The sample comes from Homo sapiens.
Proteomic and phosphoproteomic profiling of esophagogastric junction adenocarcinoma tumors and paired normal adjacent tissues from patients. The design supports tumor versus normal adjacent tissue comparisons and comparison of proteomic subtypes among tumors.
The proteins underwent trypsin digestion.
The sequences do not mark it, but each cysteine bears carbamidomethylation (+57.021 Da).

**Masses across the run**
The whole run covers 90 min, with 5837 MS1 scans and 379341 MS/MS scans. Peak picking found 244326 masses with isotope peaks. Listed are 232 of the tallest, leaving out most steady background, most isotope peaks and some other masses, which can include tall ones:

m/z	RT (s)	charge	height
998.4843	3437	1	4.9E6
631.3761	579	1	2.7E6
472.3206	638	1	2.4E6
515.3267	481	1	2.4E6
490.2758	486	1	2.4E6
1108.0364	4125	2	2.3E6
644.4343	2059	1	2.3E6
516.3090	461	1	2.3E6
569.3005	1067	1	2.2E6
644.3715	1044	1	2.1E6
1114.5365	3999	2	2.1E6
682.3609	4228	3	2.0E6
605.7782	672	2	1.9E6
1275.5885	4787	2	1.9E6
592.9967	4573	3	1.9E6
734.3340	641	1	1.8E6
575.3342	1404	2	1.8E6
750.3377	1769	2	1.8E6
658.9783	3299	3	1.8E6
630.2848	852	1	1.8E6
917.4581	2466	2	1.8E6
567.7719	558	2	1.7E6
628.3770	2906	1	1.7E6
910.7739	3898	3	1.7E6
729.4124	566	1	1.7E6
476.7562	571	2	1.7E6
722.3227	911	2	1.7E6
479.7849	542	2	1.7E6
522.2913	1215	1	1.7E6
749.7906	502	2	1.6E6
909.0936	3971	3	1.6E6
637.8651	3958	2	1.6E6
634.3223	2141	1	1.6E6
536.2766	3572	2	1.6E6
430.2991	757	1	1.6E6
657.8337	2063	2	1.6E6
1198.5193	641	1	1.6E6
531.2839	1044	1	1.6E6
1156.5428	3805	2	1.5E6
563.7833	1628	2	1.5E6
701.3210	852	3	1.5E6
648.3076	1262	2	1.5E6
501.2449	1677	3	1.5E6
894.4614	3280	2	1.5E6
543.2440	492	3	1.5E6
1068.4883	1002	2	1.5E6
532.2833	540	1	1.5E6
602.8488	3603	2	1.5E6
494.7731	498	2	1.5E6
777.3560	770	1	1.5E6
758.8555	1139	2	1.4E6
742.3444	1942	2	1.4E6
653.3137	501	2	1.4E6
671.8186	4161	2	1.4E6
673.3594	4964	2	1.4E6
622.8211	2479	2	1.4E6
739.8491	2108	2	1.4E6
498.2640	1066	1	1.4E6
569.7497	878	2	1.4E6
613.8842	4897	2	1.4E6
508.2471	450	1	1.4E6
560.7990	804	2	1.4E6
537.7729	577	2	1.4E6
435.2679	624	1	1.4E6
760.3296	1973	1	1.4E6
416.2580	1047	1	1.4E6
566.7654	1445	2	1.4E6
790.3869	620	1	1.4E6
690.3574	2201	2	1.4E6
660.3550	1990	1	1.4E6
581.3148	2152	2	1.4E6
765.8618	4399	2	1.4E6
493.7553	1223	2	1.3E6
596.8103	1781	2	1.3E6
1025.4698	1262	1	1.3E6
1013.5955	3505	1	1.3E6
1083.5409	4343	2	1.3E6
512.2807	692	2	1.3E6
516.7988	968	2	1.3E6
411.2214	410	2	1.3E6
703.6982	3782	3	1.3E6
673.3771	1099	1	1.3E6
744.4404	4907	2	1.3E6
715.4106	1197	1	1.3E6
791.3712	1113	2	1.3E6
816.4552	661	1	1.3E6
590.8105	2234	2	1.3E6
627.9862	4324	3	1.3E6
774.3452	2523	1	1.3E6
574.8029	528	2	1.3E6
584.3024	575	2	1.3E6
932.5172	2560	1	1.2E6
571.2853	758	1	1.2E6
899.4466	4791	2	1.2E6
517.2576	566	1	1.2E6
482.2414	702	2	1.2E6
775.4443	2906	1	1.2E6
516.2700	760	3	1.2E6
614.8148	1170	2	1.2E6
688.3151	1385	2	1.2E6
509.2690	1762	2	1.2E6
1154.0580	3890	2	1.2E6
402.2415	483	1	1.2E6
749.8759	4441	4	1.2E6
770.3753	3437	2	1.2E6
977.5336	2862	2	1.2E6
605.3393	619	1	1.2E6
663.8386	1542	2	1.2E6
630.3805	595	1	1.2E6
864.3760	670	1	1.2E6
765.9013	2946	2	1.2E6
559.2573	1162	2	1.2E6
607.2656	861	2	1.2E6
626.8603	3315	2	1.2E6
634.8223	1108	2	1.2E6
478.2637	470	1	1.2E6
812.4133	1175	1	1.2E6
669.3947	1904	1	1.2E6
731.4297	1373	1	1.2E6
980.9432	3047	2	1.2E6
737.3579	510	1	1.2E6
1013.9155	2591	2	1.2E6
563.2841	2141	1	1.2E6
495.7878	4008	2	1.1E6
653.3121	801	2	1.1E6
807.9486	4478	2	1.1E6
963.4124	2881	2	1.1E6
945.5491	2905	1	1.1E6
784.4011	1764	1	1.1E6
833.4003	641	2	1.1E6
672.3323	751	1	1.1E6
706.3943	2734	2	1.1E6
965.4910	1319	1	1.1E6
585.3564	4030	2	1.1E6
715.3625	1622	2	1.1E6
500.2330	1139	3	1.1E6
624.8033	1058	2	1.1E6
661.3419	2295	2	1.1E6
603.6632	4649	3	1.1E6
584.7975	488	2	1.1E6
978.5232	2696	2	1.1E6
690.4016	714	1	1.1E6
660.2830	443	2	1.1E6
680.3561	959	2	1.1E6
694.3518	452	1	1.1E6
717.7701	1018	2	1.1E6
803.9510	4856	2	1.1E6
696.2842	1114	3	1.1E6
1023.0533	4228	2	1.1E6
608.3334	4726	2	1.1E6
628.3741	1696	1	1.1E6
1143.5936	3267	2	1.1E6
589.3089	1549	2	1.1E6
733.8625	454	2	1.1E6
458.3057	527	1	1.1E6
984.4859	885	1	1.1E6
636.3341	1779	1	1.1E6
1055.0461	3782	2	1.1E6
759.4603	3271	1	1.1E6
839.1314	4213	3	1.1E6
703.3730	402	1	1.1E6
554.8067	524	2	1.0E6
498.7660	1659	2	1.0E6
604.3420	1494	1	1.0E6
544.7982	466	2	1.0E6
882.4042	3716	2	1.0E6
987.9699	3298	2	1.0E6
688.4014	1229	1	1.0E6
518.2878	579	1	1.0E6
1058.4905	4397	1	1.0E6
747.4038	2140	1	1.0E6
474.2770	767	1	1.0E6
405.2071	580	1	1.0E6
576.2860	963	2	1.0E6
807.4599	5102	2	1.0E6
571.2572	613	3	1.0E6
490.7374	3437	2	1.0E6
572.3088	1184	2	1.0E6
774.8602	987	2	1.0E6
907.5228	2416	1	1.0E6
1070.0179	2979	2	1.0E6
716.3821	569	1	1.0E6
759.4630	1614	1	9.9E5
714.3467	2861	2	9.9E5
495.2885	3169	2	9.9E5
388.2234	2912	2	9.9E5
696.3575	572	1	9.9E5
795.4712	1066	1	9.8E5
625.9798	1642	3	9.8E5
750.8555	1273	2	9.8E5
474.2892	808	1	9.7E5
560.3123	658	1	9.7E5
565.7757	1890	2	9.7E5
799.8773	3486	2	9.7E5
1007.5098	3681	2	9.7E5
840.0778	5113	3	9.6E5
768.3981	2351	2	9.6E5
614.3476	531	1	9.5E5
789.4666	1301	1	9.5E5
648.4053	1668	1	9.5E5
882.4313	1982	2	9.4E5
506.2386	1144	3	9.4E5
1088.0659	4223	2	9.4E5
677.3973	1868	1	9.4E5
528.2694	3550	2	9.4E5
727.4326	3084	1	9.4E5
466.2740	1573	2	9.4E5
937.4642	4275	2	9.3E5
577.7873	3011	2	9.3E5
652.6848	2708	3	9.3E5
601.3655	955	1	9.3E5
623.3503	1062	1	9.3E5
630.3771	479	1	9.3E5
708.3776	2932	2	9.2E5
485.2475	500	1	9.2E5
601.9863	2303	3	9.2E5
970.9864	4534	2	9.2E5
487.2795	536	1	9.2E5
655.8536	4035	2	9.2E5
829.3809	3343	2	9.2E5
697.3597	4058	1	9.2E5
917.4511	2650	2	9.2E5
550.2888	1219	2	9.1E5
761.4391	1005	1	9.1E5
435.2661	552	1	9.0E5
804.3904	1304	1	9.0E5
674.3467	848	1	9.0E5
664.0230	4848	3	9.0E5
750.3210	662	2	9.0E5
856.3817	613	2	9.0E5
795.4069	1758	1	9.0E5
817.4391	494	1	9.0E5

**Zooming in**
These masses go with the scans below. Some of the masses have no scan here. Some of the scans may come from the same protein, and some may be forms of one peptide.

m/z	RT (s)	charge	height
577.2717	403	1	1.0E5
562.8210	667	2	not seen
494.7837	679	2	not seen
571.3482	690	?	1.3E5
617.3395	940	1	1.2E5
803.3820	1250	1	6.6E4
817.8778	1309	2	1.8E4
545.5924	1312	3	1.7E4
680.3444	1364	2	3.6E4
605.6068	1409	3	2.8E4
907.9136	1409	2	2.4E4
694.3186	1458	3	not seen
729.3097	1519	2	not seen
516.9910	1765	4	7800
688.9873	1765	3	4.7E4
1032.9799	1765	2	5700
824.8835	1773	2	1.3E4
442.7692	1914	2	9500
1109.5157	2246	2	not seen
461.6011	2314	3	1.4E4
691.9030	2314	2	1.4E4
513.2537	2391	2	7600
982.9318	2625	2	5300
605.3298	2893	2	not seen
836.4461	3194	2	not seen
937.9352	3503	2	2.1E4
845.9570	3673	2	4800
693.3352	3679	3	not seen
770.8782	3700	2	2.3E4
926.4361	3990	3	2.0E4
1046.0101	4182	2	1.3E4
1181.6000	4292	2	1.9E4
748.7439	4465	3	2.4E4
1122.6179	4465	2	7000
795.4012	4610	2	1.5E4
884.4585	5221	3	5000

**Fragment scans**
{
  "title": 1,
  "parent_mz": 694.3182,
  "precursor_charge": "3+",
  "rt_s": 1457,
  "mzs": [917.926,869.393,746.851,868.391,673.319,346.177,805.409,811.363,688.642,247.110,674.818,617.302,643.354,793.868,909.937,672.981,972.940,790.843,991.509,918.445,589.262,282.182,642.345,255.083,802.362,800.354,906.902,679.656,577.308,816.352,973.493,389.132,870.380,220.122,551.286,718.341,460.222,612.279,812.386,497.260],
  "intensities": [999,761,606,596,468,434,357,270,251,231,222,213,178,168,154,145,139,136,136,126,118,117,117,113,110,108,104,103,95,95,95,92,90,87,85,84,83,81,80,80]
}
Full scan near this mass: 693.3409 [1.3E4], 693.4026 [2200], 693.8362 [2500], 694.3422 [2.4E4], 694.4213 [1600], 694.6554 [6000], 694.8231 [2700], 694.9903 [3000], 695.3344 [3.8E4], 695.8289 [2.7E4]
Best candidate: M(ox)VVNEGSDGGQSVYHVHLH (99%)
Protein: Adenosine 5'-monophosphoramidase HINT1 (HINT1, P49773)
Explained peaks: {"b2": 247.11, "b3-CH4SO": 282.18, "b3": 346.18, "int(EGSD)": 389.13, "b4": 460.22, "y9-H2O²⁺": 551.29, "b5": 589.26, "y11²⁺": 617.30, "y5": 642.35, "y12²⁺": 674.82, "prec-NH3³⁺": 688.64, "y13²⁺": 718.34, "y14²⁺": 746.85, "y15-H2O²⁺": 802.36, "y6": 805.41, "y15²⁺": 811.36, "y16²⁺": 868.39, "b17²⁺": 906.90, "y17²⁺": 917.93, "y8-H2O": 973.49, "y8": 991.51}

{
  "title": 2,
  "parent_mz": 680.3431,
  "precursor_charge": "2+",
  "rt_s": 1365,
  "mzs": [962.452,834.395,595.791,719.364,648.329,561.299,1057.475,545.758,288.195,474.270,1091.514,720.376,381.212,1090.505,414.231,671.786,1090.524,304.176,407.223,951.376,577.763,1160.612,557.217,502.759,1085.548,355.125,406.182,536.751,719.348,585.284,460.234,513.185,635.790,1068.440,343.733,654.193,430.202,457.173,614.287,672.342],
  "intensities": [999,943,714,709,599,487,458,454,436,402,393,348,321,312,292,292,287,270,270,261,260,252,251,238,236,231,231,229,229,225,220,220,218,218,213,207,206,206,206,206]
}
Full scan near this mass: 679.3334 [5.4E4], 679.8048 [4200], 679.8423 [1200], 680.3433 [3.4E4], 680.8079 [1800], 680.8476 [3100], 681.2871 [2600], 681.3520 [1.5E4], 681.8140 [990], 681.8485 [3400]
Best candidate: LGVQQDASSADIR (99%)
Protein: DnaJ homolog subfamily C member 1 (DNAJC1, Q96KC8)
Explained peaks: {"b4-NH3": 381.21, "y4": 474.27, "y10-H2O²⁺": 536.75, "y10²⁺": 545.76, "y5": 561.30, "y6": 648.33, "y7": 719.36, "y8": 834.40, "y9": 962.45, "y10": 1090.51, "y10 13C": 1091.51}

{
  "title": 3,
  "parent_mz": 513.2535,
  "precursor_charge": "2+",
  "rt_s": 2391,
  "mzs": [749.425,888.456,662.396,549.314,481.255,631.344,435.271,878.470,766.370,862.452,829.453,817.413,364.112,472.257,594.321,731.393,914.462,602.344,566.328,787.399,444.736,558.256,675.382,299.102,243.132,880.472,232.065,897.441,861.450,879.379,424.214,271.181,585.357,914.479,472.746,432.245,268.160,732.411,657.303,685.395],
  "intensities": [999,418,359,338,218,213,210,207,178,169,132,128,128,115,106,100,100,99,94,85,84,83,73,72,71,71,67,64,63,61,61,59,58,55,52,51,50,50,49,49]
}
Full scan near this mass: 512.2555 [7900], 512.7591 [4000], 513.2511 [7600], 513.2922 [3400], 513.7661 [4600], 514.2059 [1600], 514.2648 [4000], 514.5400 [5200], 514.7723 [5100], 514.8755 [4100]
Best candidate: M(ox)ESLNFIR (99%)
Protein: B-lymphocyte antigen CD20 (MS4A1, P11836)
Explained peaks: {"y2-NH3": 271.18, "b3": 364.11, "y3": 435.27, "prec-CH4SO²⁺": 481.26, "y4": 549.31, "y5": 662.40, "y6-NH3": 732.41, "y6": 749.43, "b7-CH4SO": 787.40, "y7-NH3": 861.45, "y7": 878.47}

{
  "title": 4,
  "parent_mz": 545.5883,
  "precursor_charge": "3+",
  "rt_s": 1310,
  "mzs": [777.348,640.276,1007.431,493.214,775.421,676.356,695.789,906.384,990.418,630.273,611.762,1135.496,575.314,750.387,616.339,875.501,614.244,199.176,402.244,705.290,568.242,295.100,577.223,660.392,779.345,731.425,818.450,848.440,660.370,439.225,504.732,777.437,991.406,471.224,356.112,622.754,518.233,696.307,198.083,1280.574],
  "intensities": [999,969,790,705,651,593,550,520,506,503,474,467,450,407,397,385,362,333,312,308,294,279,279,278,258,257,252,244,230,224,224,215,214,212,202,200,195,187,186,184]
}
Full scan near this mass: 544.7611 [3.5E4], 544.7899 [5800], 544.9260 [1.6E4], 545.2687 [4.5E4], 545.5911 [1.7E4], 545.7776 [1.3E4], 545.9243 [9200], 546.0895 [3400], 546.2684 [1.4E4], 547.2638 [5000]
Best candidate: ILEGSGATEFHCSAR (99%)
Protein: Copper homeostasis protein cutC homolog (CUTC, Q9NTM9)
Explained peaks: {"a2": 199.18, "y4": 493.21, "y10²⁺": 568.24, "y11²⁺": 611.76, "y5": 630.27, "y12²⁺": 640.28, "y13-H2O²⁺": 695.79, "y6": 777.35, "y7": 906.38, "y8-NH3": 990.42, "y8": 1007.43, "y10": 1135.50}

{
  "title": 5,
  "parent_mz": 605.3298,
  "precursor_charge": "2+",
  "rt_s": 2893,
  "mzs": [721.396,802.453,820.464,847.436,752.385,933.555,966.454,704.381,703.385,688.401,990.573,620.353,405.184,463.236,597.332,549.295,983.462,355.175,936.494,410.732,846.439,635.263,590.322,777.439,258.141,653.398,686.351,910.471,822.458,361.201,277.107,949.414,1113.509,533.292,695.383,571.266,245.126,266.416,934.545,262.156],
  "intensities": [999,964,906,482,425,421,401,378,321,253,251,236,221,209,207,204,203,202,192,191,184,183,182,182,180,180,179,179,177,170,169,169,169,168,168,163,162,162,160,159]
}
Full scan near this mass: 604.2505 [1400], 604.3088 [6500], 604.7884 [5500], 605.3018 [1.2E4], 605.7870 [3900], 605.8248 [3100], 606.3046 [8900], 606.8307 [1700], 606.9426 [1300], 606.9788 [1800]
Best candidate: HQALGITVLGSN (99%)
Protein: Microtubule-associated protein 1S (MAP1S, Q66K74)
Explained peaks: {"b7²⁺": 361.20, "b8²⁺": 410.73, "y6": 590.32, "b6": 620.35, "y7": 703.39, "b7-NH3": 704.38, "b7": 721.40, "b8-H2O": 802.45, "b8": 820.46, "b9": 933.56, "b10": 990.57}

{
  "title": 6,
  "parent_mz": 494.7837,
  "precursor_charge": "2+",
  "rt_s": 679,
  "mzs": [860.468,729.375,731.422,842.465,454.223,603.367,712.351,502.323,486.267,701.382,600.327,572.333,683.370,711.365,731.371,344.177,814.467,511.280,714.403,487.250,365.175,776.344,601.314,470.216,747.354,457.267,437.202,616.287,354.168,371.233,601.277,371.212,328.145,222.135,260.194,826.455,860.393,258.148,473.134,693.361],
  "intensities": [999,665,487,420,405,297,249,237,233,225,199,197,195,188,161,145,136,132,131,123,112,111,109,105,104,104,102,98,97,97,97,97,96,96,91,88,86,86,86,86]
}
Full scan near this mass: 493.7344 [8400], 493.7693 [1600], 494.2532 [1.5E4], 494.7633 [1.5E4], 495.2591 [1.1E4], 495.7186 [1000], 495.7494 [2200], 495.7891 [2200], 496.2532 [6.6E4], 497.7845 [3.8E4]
Best candidate: KEQTIEIK (99%)
Protein: B-lymphocyte antigen CD20 (MS4A1, P11836)
Explained peaks: {"b2": 258.15, "y2": 260.19, "y3-H2O": 371.23, "b4-NH3": 470.22, "prec-NH3²⁺": 486.27, "b4": 487.25, "y4": 502.32, "b5": 600.33, "y5": 603.37, "a6": 701.38, "b6-H2O": 711.37, "b6-NH3": 712.35, "y6-NH3": 714.40, "b6": 729.38, "y6": 731.42, "a7": 814.47, "b7": 842.47, "y7": 860.47}

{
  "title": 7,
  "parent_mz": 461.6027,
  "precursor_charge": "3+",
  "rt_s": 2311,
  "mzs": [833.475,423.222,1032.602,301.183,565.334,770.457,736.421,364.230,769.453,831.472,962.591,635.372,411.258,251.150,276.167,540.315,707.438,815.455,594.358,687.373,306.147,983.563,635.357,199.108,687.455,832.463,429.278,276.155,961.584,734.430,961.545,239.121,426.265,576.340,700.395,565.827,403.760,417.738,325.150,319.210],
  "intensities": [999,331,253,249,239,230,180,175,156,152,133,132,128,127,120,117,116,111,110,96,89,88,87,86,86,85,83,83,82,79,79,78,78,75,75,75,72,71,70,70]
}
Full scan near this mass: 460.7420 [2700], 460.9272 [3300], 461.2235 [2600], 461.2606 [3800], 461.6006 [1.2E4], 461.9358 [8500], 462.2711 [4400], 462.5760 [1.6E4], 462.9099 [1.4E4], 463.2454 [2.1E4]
Best candidate: GPVPAKPTVLFEK (99%)
Protein: Microtubule-associated protein 1S (MAP1S, Q66K74)
Explained peaks: {"int(PT)": 199.11, "y2": 276.16, "int(PTVL)": 411.26, "y3": 423.22, "y10²⁺": 565.33, "int(PAKPTV)": 594.36, "y5": 635.37, "int(PTVLFE)": 687.37, "y6": 736.42, "y7-H2O": 815.46, "y7": 833.48, "y9": 1032.60}

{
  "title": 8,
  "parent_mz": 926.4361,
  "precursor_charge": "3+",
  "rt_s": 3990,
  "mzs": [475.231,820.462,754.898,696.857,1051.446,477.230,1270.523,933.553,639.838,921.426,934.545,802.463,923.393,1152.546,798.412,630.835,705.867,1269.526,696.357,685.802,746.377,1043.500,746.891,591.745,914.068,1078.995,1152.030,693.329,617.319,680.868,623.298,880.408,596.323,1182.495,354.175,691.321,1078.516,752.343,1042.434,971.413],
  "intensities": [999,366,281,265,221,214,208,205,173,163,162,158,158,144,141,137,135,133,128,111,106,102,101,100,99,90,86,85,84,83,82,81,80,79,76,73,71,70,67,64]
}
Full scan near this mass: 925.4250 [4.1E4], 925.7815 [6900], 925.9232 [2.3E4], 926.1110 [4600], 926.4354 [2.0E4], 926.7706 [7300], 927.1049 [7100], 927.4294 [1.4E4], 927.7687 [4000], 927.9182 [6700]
Best candidate: HQALGITVLGSNSMVSMQDDAFPACK (90%)
Protein: Microtubule-associated protein 1S (MAP1S, Q66K74)
Explained peaks: {"y4": 475.23, "y10²⁺": 591.75, "b12²⁺": 596.32, "b13-H2O²⁺": 630.84, "b13²⁺": 639.84, "y6": 693.33, "b14-H2O²⁺": 696.36, "b14-NH3²⁺": 696.86, "b15-NH3²⁺": 746.38, "b15²⁺": 754.90, "b16²⁺": 798.41, "b8-H2O": 802.46, "b8": 820.46, "y8": 923.39, "b9": 933.55, "y9": 1051.45, "b21²⁺": 1078.52, "b22²⁺": 1152.03, "y10": 1182.50, "y11": 1269.53, "y11 13C": 1270.52}

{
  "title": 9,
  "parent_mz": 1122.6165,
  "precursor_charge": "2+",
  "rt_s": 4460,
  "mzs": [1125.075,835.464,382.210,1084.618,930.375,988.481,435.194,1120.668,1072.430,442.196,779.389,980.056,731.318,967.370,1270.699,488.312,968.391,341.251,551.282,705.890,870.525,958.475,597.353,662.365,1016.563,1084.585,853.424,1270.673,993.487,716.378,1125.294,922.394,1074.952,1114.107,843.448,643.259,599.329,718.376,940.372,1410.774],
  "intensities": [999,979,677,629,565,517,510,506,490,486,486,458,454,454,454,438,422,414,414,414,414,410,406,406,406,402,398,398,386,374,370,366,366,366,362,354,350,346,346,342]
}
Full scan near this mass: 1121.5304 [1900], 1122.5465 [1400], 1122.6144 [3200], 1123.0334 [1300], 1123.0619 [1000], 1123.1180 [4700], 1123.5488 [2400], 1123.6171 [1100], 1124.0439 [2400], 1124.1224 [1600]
Best candidate: VDAVLVTHPGADSLPGLNSLLR (60%)
Protein: Microtubule-associated protein 1S (MAP1S, Q66K74), if the peptide is right
Explained peaks: {"y4": 488.31, "b6": 597.35, "b8": 835.46, "y19²⁺": 980.06, "prec-NH3²⁺": 1114.11}

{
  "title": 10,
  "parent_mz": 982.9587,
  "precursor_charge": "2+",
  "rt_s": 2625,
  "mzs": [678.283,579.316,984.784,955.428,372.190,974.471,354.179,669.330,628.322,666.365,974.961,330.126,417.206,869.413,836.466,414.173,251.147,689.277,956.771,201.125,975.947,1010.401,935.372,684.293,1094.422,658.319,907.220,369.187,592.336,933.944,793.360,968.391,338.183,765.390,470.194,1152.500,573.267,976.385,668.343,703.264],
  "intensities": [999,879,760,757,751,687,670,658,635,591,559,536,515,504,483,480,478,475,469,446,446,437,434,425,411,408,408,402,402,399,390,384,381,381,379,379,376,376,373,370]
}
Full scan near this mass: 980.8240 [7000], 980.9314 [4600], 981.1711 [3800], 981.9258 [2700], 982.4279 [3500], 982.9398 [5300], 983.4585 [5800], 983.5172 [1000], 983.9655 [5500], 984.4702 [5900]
Best candidate: no confident match

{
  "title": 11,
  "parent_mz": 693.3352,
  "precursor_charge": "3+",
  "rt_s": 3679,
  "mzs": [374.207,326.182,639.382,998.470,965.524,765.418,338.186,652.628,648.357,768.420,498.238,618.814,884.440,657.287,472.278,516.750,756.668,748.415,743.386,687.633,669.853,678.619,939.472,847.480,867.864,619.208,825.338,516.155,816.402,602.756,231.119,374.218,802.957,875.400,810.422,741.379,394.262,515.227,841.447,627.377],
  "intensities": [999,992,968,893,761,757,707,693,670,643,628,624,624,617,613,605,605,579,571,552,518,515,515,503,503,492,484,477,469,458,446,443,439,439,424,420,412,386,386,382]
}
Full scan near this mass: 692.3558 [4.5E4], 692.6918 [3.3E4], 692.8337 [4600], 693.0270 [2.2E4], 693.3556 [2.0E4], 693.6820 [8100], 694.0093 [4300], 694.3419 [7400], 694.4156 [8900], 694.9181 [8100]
Best candidate: HISQISVAEDDDESLLGHL (50%)
Protein: Adenosine 5'-monophosphoramidase HINT1 (HINT1, P49773), if the peptide is right
Explained peaks: {"y3": 326.18, "b3": 338.19, "b7-H2O²⁺": 374.21, "y6": 639.38, "b6-H2O": 648.36, "y12²⁺": 657.29, "b7": 765.42, "y7": 768.42, "b9": 965.52, "y9": 998.47}

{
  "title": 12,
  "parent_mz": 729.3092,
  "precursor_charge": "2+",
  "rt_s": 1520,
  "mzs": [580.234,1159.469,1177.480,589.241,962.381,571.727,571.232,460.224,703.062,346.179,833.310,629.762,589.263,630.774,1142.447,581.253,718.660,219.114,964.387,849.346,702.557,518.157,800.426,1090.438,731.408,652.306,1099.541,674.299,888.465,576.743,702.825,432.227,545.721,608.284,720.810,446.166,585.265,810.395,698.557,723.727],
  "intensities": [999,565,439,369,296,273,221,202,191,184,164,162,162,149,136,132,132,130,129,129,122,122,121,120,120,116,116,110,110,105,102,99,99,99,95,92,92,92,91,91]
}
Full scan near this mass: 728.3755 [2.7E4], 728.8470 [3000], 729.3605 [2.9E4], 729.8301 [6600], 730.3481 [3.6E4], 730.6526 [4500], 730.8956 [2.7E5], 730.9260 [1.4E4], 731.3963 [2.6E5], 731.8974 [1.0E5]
Against scan 1, this peptide measures about 623.33 Da lighter. Recurring here: that scan's b3, b4 and b5.
Best candidate: M(ox)VVNEGSDGGQSVY (85%)
Protein: Adenosine 5'-monophosphoramidase HINT1 (HINT1, P49773)
Explained peaks: {"a2": 219.11, "b3": 346.18, "a4": 432.23, "b4": 460.22, "b5": 589.26, "prec-NH3²⁺": 720.81, "b10": 962.38, "b11": 1090.44, "b12-H2O": 1159.47, "b12": 1177.48}

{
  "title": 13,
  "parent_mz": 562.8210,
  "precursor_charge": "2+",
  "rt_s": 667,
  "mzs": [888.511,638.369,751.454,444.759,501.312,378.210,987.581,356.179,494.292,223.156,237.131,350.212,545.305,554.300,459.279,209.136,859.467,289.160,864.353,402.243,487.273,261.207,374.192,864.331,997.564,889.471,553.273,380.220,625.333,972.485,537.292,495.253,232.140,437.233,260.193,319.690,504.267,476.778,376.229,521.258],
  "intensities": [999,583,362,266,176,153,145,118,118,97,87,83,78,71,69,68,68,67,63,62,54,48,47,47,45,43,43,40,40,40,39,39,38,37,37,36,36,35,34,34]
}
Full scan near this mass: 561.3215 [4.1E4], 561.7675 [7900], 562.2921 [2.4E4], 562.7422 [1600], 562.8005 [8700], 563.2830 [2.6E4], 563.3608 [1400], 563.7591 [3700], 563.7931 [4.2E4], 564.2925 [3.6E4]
Best candidate: HVHLHVLGGR (99%)
Protein: Adenosine 5'-monophosphoramidase HINT1 (HINT1, P49773)
Explained peaks: {"a2": 209.14, "y2": 232.14, "b2": 237.13, "y3": 289.16, "y6²⁺": 319.69, "b3-H2O": 356.18, "b3": 374.19, "y7²⁺": 376.23, "y4": 402.24, "y8²⁺": 444.76, "a4": 459.28, "b4": 487.27, "y9²⁺": 494.29, "y5": 501.31, "prec-NH3²⁺": 554.30, "y6": 638.37, "y7": 751.45, "y8": 888.51, "y9": 987.58}

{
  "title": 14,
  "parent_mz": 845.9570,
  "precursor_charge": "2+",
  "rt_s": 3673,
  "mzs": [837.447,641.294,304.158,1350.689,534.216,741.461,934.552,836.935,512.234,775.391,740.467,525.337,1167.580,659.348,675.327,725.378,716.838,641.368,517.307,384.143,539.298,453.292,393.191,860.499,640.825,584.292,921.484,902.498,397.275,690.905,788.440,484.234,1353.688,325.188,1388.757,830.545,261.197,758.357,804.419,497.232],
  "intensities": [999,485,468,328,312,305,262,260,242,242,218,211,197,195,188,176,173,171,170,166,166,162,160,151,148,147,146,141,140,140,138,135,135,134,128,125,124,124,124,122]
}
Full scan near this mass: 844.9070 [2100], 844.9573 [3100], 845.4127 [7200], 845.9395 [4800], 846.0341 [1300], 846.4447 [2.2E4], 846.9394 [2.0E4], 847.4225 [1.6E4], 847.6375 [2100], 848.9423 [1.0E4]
Best candidate: QLVAIYEVLKDDER (90%)
Protein: DnaJ homolog subfamily C member 1 (DNAJC1, Q96KC8)
Explained peaks: {"y2": 304.16, "b5": 525.34, "y4": 534.22, "y12²⁺": 725.38, "y6-NH3": 758.36, "y6": 775.39, "prec-H2O²⁺": 836.94, "prec-NH3²⁺": 837.45, "y11": 1350.69}

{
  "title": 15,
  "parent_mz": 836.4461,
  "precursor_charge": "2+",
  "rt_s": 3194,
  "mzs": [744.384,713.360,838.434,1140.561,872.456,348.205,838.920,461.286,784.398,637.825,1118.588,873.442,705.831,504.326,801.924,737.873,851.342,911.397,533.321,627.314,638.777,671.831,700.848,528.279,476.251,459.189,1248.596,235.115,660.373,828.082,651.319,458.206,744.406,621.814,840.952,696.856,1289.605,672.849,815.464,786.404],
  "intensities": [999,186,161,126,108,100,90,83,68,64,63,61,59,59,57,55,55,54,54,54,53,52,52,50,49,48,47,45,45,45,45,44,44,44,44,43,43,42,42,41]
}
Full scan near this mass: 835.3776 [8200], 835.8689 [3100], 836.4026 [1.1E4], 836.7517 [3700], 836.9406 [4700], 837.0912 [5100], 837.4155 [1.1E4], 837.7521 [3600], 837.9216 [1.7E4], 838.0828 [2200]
Best candidate: ALPHLIQDAGQFYAK (90%)
Protein: DnaJ homolog subfamily C member 1 (DNAJC1, Q96KC8)
Explained peaks: {"int(LPH)": 348.21, "int(LPHL)": 461.29, "y4": 528.28, "b12-NH3²⁺": 637.83, "y6": 713.36, "y13²⁺": 744.38, "y7": 784.40, "y10": 1140.56}

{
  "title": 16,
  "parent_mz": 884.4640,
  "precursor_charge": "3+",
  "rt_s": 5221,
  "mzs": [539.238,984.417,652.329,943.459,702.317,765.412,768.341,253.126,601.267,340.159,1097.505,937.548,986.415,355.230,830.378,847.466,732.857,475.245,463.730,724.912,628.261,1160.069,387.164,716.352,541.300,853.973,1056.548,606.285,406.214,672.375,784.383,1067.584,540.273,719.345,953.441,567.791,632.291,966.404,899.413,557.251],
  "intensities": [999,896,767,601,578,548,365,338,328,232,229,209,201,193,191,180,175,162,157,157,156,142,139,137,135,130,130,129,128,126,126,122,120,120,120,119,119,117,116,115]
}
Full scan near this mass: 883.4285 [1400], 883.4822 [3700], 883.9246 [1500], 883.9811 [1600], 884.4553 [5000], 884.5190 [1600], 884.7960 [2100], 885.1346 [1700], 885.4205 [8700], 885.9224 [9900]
Best candidate: LLVLAGPCLEETGELLLQTGGFSPH (90%)
Protein: Microtubule-associated protein 1S (MAP1S, Q66K74)
Explained peaks: {"y2": 253.13, "y3": 340.16, "int(LLQ)": 355.23, "y6": 601.27, "y7": 702.32, "y15-H2O²⁺": 784.38, "y8": 830.38, "b9": 937.55, "y9": 943.46, "y10": 1056.55}

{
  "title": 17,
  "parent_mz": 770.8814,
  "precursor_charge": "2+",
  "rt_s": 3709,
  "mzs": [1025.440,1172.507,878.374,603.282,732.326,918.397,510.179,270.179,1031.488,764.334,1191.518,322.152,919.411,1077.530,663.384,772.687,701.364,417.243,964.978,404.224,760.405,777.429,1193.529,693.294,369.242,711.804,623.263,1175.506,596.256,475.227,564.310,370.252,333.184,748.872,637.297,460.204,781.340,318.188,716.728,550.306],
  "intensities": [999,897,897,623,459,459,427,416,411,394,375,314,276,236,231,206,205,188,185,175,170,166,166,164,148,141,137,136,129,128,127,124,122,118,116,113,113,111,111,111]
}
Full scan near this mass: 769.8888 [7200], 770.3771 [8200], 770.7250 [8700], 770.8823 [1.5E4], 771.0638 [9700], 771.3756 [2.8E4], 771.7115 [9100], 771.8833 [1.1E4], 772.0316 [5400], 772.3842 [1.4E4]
Best candidate: LGVVFFNACEAASR (99%)
Protein: Microtubule-associated protein 1S (MAP1S, Q66K74)
Explained peaks: {"b3": 270.18, "y3": 333.18, "b4": 369.24, "y4": 404.22, "b6": 663.38, "y6": 693.29, "b7-NH3": 760.41, "y7": 764.33, "b7": 777.43, "y8": 878.37, "y9": 1025.44, "y10": 1172.51}

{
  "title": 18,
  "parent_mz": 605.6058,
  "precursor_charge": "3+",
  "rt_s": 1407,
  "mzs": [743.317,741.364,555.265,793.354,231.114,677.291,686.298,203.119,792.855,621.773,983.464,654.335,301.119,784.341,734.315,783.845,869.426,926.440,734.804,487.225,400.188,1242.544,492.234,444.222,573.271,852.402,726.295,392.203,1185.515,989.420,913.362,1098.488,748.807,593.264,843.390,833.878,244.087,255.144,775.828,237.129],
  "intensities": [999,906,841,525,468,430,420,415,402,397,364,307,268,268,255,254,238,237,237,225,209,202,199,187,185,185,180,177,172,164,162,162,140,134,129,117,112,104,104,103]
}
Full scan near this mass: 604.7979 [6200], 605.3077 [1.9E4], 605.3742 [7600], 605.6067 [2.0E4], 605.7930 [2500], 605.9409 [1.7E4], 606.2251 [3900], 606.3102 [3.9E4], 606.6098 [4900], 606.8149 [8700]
Best candidate: MVVNEGSDGGQSVYHVH (99%)
Protein: Adenosine 5'-monophosphoramidase HINT1 (HINT1, P49773)
Explained peaks: {"a2": 203.12, "b2": 231.11, "y2": 255.14, "y3": 392.20, "b4": 444.22, "int(SVYH)": 487.23, "y9²⁺": 492.23, "y4": 555.27, "b5": 573.27, "y11²⁺": 593.26, "y12²⁺": 621.77, "y5": 654.34, "y13-H2O²⁺": 677.29, "y13²⁺": 686.30, "y14-H2O²⁺": 734.32, "y14-NH3²⁺": 734.80, "y6": 741.36, "y14²⁺": 743.32, "y15-H2O²⁺": 783.85, "y15-NH3²⁺": 784.34, "y15²⁺": 792.86, "y15²⁺ 13C": 793.35, "y16-NH3²⁺": 833.88, "y7-NH3": 852.40, "y7": 869.43, "y8": 926.44, "y9": 983.46, "y10": 1098.49, "y11": 1185.52, "y12": 1242.54}

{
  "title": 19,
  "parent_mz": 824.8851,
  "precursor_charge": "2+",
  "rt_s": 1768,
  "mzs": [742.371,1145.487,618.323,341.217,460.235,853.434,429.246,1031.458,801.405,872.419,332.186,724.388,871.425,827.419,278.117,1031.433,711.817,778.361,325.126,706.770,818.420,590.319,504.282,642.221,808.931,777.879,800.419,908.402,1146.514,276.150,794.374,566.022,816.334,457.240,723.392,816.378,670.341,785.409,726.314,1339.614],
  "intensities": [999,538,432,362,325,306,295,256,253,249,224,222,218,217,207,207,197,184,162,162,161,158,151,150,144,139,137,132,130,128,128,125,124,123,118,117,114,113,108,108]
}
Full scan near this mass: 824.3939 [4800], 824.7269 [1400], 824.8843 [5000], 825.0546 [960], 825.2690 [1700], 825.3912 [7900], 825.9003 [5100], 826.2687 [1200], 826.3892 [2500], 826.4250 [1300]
Best candidate: INIYNCEPANPSEK (90%)
Protein: B-lymphocyte antigen CD20 (MS4A1, P11836)
Explained peaks: {"b3": 341.22, "y4": 460.24, "b4": 504.28, "b5": 618.32, "y7": 742.37, "b6": 778.36, "prec-NH3²⁺": 816.38, "y8": 871.43, "y9": 1031.46, "y10": 1145.49}

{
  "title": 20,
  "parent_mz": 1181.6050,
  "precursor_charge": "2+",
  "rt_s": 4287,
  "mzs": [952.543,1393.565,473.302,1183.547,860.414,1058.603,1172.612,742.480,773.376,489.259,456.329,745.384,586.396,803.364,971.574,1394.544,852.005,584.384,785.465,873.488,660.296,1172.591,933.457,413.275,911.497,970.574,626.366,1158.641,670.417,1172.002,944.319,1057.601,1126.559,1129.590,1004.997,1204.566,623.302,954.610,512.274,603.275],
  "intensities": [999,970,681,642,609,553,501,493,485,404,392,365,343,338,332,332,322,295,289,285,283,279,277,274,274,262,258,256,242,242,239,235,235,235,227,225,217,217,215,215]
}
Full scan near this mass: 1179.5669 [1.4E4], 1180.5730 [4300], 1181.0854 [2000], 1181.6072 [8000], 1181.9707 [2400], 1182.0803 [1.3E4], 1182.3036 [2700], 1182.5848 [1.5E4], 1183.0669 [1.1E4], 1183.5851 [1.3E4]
Best candidate: IELCSGLSEGGTTPSMGVLQVVK (90%)
Protein: Copper homeostasis protein cutC homolog (CUTC, Q9NTM9)
Explained peaks: {"y4": 473.30, "y5": 586.40, "b5": 603.28, "b6": 660.30, "y7": 742.48, "a7": 745.38, "b7": 773.38, "b8": 860.41, "y10": 1057.60, "y11": 1158.64, "prec-H2O²⁺": 1172.59, "b12": 1204.57}

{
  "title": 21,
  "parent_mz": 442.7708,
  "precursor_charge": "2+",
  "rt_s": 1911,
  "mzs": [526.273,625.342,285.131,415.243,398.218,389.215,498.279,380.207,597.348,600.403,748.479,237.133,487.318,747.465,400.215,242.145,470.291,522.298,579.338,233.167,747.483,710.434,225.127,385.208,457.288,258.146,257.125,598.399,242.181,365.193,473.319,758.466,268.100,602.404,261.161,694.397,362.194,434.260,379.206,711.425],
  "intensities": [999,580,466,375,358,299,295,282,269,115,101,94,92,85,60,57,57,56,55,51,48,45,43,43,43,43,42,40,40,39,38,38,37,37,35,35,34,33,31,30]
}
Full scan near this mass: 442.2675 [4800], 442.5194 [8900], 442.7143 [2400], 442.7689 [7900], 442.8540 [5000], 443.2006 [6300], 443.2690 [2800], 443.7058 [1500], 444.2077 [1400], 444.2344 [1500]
Best candidate: HFLQVLK (98%)
Protein: Microtubule-associated protein 1S (MAP1S, Q66K74)
Explained peaks: {"b2": 285.13, "b3-H2O": 380.21, "int(FLQ)": 389.22, "b3": 398.22, "prec-NH3²⁺": 434.26, "y4-NH3": 470.29, "y4": 487.32, "a4": 498.28, "b4": 526.27, "a5": 597.35, "y5": 600.40, "b5": 625.34, "y6": 747.48}

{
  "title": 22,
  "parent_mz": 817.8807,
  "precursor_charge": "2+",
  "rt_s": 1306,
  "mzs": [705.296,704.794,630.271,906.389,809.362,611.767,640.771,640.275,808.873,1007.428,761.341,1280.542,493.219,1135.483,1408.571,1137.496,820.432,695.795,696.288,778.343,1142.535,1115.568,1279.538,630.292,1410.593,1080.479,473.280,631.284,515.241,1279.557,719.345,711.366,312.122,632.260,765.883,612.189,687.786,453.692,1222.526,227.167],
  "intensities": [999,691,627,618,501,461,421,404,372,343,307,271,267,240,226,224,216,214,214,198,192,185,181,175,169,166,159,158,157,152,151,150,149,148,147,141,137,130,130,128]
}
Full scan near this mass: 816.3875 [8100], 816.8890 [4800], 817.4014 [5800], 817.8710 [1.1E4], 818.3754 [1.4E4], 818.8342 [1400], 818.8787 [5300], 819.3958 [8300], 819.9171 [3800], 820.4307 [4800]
The same neutral mass as scan 4, at another charge and at about the same time. Shared peaks include scan 4's y4, y5, y7, y8, y10, y11²⁺ and y12²⁺.
Best candidate: ILEGSGATEFHCSAR (99%)
Protein: Copper homeostasis protein cutC homolog (CUTC, Q9NTM9)
Explained peaks: {"y7²⁺": 453.69, "y4": 493.22, "y11²⁺": 611.77, "y5": 630.27, "y12-H2O²⁺": 631.28, "y12²⁺": 640.28, "y12²⁺ 13C": 640.77, "y13-H2O²⁺": 695.80, "y13-NH3²⁺": 696.29, "y13²⁺": 704.79, "y13²⁺ 13C": 705.30, "b8-H2O": 711.37, "y14²⁺": 761.34, "prec-H2O²⁺": 808.87, "prec-NH3²⁺": 809.36, "y7": 906.39, "y8": 1007.43, "y10": 1135.48, "b11": 1142.54, "y11": 1222.53, "y12": 1279.56, "y13": 1408.57}

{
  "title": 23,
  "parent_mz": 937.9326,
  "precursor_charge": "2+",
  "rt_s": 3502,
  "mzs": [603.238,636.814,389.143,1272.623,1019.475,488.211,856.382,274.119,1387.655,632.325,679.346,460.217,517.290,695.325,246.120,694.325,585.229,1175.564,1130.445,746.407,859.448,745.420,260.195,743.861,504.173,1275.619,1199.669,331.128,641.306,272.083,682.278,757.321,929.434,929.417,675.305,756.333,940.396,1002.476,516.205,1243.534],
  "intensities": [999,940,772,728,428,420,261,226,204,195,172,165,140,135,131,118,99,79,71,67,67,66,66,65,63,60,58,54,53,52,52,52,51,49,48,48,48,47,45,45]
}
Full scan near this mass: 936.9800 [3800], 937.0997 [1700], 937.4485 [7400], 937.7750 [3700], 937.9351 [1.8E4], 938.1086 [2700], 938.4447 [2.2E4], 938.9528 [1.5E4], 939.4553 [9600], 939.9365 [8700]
Best candidate: SWDVDPGVCNLDEQLK (99%)
Protein: Microtubule-associated protein 1S (MAP1S, Q66K74)
Explained peaks: {"a2": 246.12, "y2": 260.20, "b2": 274.12, "b3": 389.14, "a4": 460.22, "b4": 488.21, "int(WDVD)": 516.21, "y4": 517.29, "b5-H2O": 585.23, "b5": 603.24, "y5": 632.33, "y11²⁺": 636.81, "int(PGVCNL)": 641.31, "b6-H2O": 682.28, "y12²⁺": 694.33, "y13²⁺": 743.86, "b7": 757.32, "b8": 856.38, "y7": 859.45, "prec-NH3²⁺": 929.42, "y8": 1019.48, "b10": 1130.45, "y10": 1175.56, "b11": 1243.53, "y11": 1272.62, "y12": 1387.66}

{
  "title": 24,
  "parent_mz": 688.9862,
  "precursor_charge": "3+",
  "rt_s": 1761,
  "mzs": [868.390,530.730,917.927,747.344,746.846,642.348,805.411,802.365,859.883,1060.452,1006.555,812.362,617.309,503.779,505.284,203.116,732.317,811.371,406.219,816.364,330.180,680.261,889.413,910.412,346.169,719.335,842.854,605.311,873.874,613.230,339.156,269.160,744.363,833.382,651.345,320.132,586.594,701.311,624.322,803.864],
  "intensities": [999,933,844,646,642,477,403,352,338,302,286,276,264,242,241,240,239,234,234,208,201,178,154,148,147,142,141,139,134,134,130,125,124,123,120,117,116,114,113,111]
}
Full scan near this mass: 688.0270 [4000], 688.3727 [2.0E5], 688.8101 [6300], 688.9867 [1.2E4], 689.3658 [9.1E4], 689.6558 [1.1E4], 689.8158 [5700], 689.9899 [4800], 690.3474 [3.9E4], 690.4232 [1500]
Relative to scan 1, this peptide measures about 16.00 Da lighter. Recurring here: scan 1's y5, y6, y11²⁺, y14²⁺, y15²⁺, y16²⁺ and y17²⁺. Shifted by that mass: scan 1's b3 to 330.18.
Best candidate: MVVNEGSDGGQSVYHVHLH (99%)
Protein: Adenosine 5'-monophosphoramidase HINT1 (HINT1, P49773)
Explained peaks: {"y2": 269.16, "b3": 330.18, "y3": 406.22, "y4": 505.28, "y11²⁺": 617.31, "y5": 642.35, "y14²⁺": 746.85, "y14²⁺ 13C": 747.34, "y15-H2O²⁺": 802.37, "y6": 805.41, "y15²⁺": 811.37, "y16-NH3²⁺": 859.88, "y16²⁺": 868.39, "y17²⁺": 917.93}

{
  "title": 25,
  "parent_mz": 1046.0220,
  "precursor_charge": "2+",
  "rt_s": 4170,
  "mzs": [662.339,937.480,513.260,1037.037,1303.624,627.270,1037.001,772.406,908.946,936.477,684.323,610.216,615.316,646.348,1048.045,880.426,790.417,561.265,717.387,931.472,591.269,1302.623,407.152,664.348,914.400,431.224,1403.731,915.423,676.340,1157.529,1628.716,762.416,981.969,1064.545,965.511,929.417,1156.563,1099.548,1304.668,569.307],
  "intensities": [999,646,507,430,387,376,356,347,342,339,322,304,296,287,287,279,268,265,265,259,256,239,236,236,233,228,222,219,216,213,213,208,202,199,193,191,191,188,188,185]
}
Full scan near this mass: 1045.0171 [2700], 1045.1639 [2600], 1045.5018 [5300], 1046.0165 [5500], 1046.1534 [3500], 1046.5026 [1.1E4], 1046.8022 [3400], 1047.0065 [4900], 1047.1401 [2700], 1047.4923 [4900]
Best candidate: LYGADGLVFGALTEDGHIDK (90%)
Protein: Copper homeostasis protein cutC homolog (CUTC, Q9NTM9)
Explained peaks: {"y5": 569.31, "y6": 684.32, "y8": 914.40, "b9": 936.48, "prec-H2O²⁺": 1037.00, "b11": 1064.55, "y12": 1302.62}

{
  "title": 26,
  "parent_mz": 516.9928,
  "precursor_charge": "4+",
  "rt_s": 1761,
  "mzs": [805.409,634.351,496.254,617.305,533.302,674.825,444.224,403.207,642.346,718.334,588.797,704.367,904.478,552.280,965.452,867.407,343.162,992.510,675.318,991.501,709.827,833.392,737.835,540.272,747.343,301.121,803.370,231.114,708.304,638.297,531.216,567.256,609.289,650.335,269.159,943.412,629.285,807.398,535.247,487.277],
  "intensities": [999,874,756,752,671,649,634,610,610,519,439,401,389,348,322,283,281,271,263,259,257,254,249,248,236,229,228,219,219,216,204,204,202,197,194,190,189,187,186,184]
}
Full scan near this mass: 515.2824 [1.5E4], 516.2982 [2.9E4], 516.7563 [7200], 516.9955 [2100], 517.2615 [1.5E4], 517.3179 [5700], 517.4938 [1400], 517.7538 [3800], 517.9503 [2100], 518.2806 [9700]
Same neutral mass as scan 24, in a different charge state and at about the same time. The peaks in common include that scan's y2, y5, y6 and y11²⁺.
Best candidate: MVVNEGSDGGQSVYHVHLH (99%)
Protein: Adenosine 5'-monophosphoramidase HINT1 (HINT1, P49773)
Explained peaks: {"b2": 231.11, "y2": 269.16, "y6²⁺": 403.21, "b4": 444.22, "y4-H2O": 487.28, "y8²⁺": 496.25, "y10²⁺": 588.80, "y11²⁺": 617.31, "y5": 642.35, "y12²⁺": 674.83, "y13-NH3²⁺": 709.83, "y13²⁺": 718.33, "y14-H2O²⁺": 737.84, "y6": 805.41, "y7": 904.48, "y8": 991.50, "y8 13C": 992.51}

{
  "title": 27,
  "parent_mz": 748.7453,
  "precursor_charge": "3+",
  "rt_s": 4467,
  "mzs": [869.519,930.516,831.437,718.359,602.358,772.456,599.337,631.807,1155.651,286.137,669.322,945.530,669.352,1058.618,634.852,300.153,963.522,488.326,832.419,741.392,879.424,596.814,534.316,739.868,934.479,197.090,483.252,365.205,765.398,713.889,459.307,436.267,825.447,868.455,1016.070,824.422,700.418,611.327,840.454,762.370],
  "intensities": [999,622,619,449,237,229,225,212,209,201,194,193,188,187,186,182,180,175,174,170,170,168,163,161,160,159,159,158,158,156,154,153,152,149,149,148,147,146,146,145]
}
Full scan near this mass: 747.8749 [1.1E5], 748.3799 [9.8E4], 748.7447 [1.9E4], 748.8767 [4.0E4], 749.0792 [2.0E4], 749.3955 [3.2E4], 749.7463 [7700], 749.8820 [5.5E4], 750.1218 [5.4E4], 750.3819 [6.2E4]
Best candidate: VDAVLVTHPGADSLPGLNSLLR (90%)
Protein: Microtubule-associated protein 1S (MAP1S, Q66K74)
Explained peaks: {"b2-H2O": 197.09, "b3": 286.14, "y4": 488.33, "y5": 602.36, "b13²⁺": 631.81, "b16²⁺": 765.40, "y7": 772.46, "y8": 869.52, "y18²⁺": 930.52}

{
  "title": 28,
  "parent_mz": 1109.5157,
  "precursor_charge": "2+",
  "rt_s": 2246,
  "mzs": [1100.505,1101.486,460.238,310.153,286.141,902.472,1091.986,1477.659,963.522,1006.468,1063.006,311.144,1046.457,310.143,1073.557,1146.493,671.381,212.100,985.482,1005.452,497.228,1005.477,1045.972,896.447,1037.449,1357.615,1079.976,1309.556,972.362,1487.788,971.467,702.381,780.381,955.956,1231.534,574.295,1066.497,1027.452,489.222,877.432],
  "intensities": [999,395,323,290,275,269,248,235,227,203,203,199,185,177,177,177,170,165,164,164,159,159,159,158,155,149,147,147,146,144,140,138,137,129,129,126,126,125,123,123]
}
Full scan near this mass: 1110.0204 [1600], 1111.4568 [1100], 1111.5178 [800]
Best candidate: AHTPYINIYNCEPANPSEK (90%)
Protein: B-lymphocyte antigen CD20 (MS4A1, P11836)
Explained peaks: {"b3": 310.15, "y4": 460.24, "y5": 574.30, "b7-NH3": 780.38, "y17²⁺": 1005.48, "b18-H2O²⁺": 1027.45, "b9": 1073.56, "prec-H2O²⁺": 1100.51}

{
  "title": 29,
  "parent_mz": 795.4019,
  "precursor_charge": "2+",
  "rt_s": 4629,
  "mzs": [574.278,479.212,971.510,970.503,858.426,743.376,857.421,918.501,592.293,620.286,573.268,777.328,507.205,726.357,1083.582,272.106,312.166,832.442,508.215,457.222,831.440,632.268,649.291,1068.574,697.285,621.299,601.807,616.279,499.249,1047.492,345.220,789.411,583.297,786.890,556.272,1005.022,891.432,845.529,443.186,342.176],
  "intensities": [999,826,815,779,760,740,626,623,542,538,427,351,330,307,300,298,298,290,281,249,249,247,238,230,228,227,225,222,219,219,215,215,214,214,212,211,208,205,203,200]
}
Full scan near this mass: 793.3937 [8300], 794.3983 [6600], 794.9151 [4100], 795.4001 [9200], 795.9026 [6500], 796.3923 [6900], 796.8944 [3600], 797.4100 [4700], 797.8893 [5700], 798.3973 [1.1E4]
Best candidate: YDDILINGLPDWR (90%)
Protein: DnaJ homolog subfamily C member 1 (DNAJC1, Q96KC8)
Explained peaks: {"int(DDIL)": 457.22, "a4": 479.21, "b4": 507.21, "y4": 573.27, "a5": 592.29, "b5": 620.29, "y6-NH3": 726.36, "y6": 743.38, "prec-NH3²⁺": 786.89, "y7": 857.42, "y8": 970.50, "y8 13C": 971.51, "y9": 1083.58}

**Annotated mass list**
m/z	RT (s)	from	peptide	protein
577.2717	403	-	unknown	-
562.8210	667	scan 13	HVHLHVLGGR	HINT1
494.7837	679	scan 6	KEQTIEIK	MS4A1
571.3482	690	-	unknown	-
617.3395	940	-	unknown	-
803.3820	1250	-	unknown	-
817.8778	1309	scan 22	ILEGSGATEFHCSAR	CUTC
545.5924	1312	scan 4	ILEGSGATEFHCSAR	CUTC
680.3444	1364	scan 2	LGVQQDASSADIR	DNAJC1
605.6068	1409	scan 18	MVVNEGSDGGQSVYHVH	HINT1
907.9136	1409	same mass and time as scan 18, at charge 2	MVVNEGSDGGQSVYHVH	HINT1
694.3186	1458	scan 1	M(ox)VVNEGSDGGQSVYHVHLH	HINT1
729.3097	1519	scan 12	M(ox)VVNEGSDGGQSVY	HINT1
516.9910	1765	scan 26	MVVNEGSDGGQSVYHVHLH	HINT1
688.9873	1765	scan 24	MVVNEGSDGGQSVYHVHLH	HINT1
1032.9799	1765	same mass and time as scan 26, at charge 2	MVVNEGSDGGQSVYHVHLH	HINT1
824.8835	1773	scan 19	INIYNCEPANPSEK	MS4A1
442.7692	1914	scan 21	HFLQVLK	MAP1S
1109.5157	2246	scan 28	AHTPYINIYNCEPANPSEK	MS4A1
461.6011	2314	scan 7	GPVPAKPTVLFEK	MAP1S
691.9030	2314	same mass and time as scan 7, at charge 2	GPVPAKPTVLFEK	MAP1S
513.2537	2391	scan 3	M(ox)ESLNFIR	MS4A1
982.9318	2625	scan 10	unknown	-
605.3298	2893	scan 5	HQALGITVLGSN	MAP1S
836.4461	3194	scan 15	ALPHLIQDAGQFYAK	DNAJC1
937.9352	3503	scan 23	SWDVDPGVCNLDEQLK	MAP1S
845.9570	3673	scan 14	QLVAIYEVLKDDER	DNAJC1
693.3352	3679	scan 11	HISQISVAEDDDESLLGHL (only a guess)	HINT1, if the peptide is right
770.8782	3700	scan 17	LGVVFFNACEAASR	MAP1S
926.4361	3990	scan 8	HQALGITVLGSNSMVSMQDDAFPACK	MAP1S
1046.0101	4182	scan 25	LYGADGLVFGALTEDGHIDK	CUTC
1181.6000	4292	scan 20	IELCSGLSEGGTTPSMGVLQVVK	CUTC
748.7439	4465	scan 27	VDAVLVTHPGADSLPGLNSLLR	MAP1S
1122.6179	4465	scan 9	VDAVLVTHPGADSLPGLNSLLR (uncertain)	MAP1S, if the peptide is right
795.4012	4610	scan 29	YDDILINGLPDWR	DNAJC1
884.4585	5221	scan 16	LLVLAGPCLEETGELLLQTGGFSPH	MAP1S

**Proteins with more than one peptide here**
- Scans 1, 12, 13, 18, 24 and 26: 4 peptides of Adenosine 5'-monophosphoramidase HINT1 (HINT1, P49773). These scans cover residues 96-119 of its 126 residues. Scan 11 may belong here too.
- Scans 2, 14, 15 and 29: 4 peptides of DnaJ homolog subfamily C member 1 (DNAJC1, Q96KC8). These scans cover residues 70-82, 108-121, 125-137 and 237-251 of its 554 residues.
- Scans 3, 6, 19 and 28: 4 peptides of B-lymphocyte antigen CD20 (MS4A1, P11836). These scans cover residues 149-175 and 236-243 of its 297 residues.
- Scans 4, 20, 22 and 25: 3 peptides of Copper homeostasis protein cutC homolog (CUTC, Q9NTM9). These scans cover residues 49-71, 108-127 and 212-226 of its 273 residues.
- Scans 5, 7, 8, 16, 17, 21, 23 and 27: 8 peptides of Microtubule-associated protein 1S (MAP1S, Q66K74). These scans cover residues 43-58, 114-145, 285-306, 334-347, 375-387 and 1031-1056 of its 1059 residues. Scan 9 may belong here too.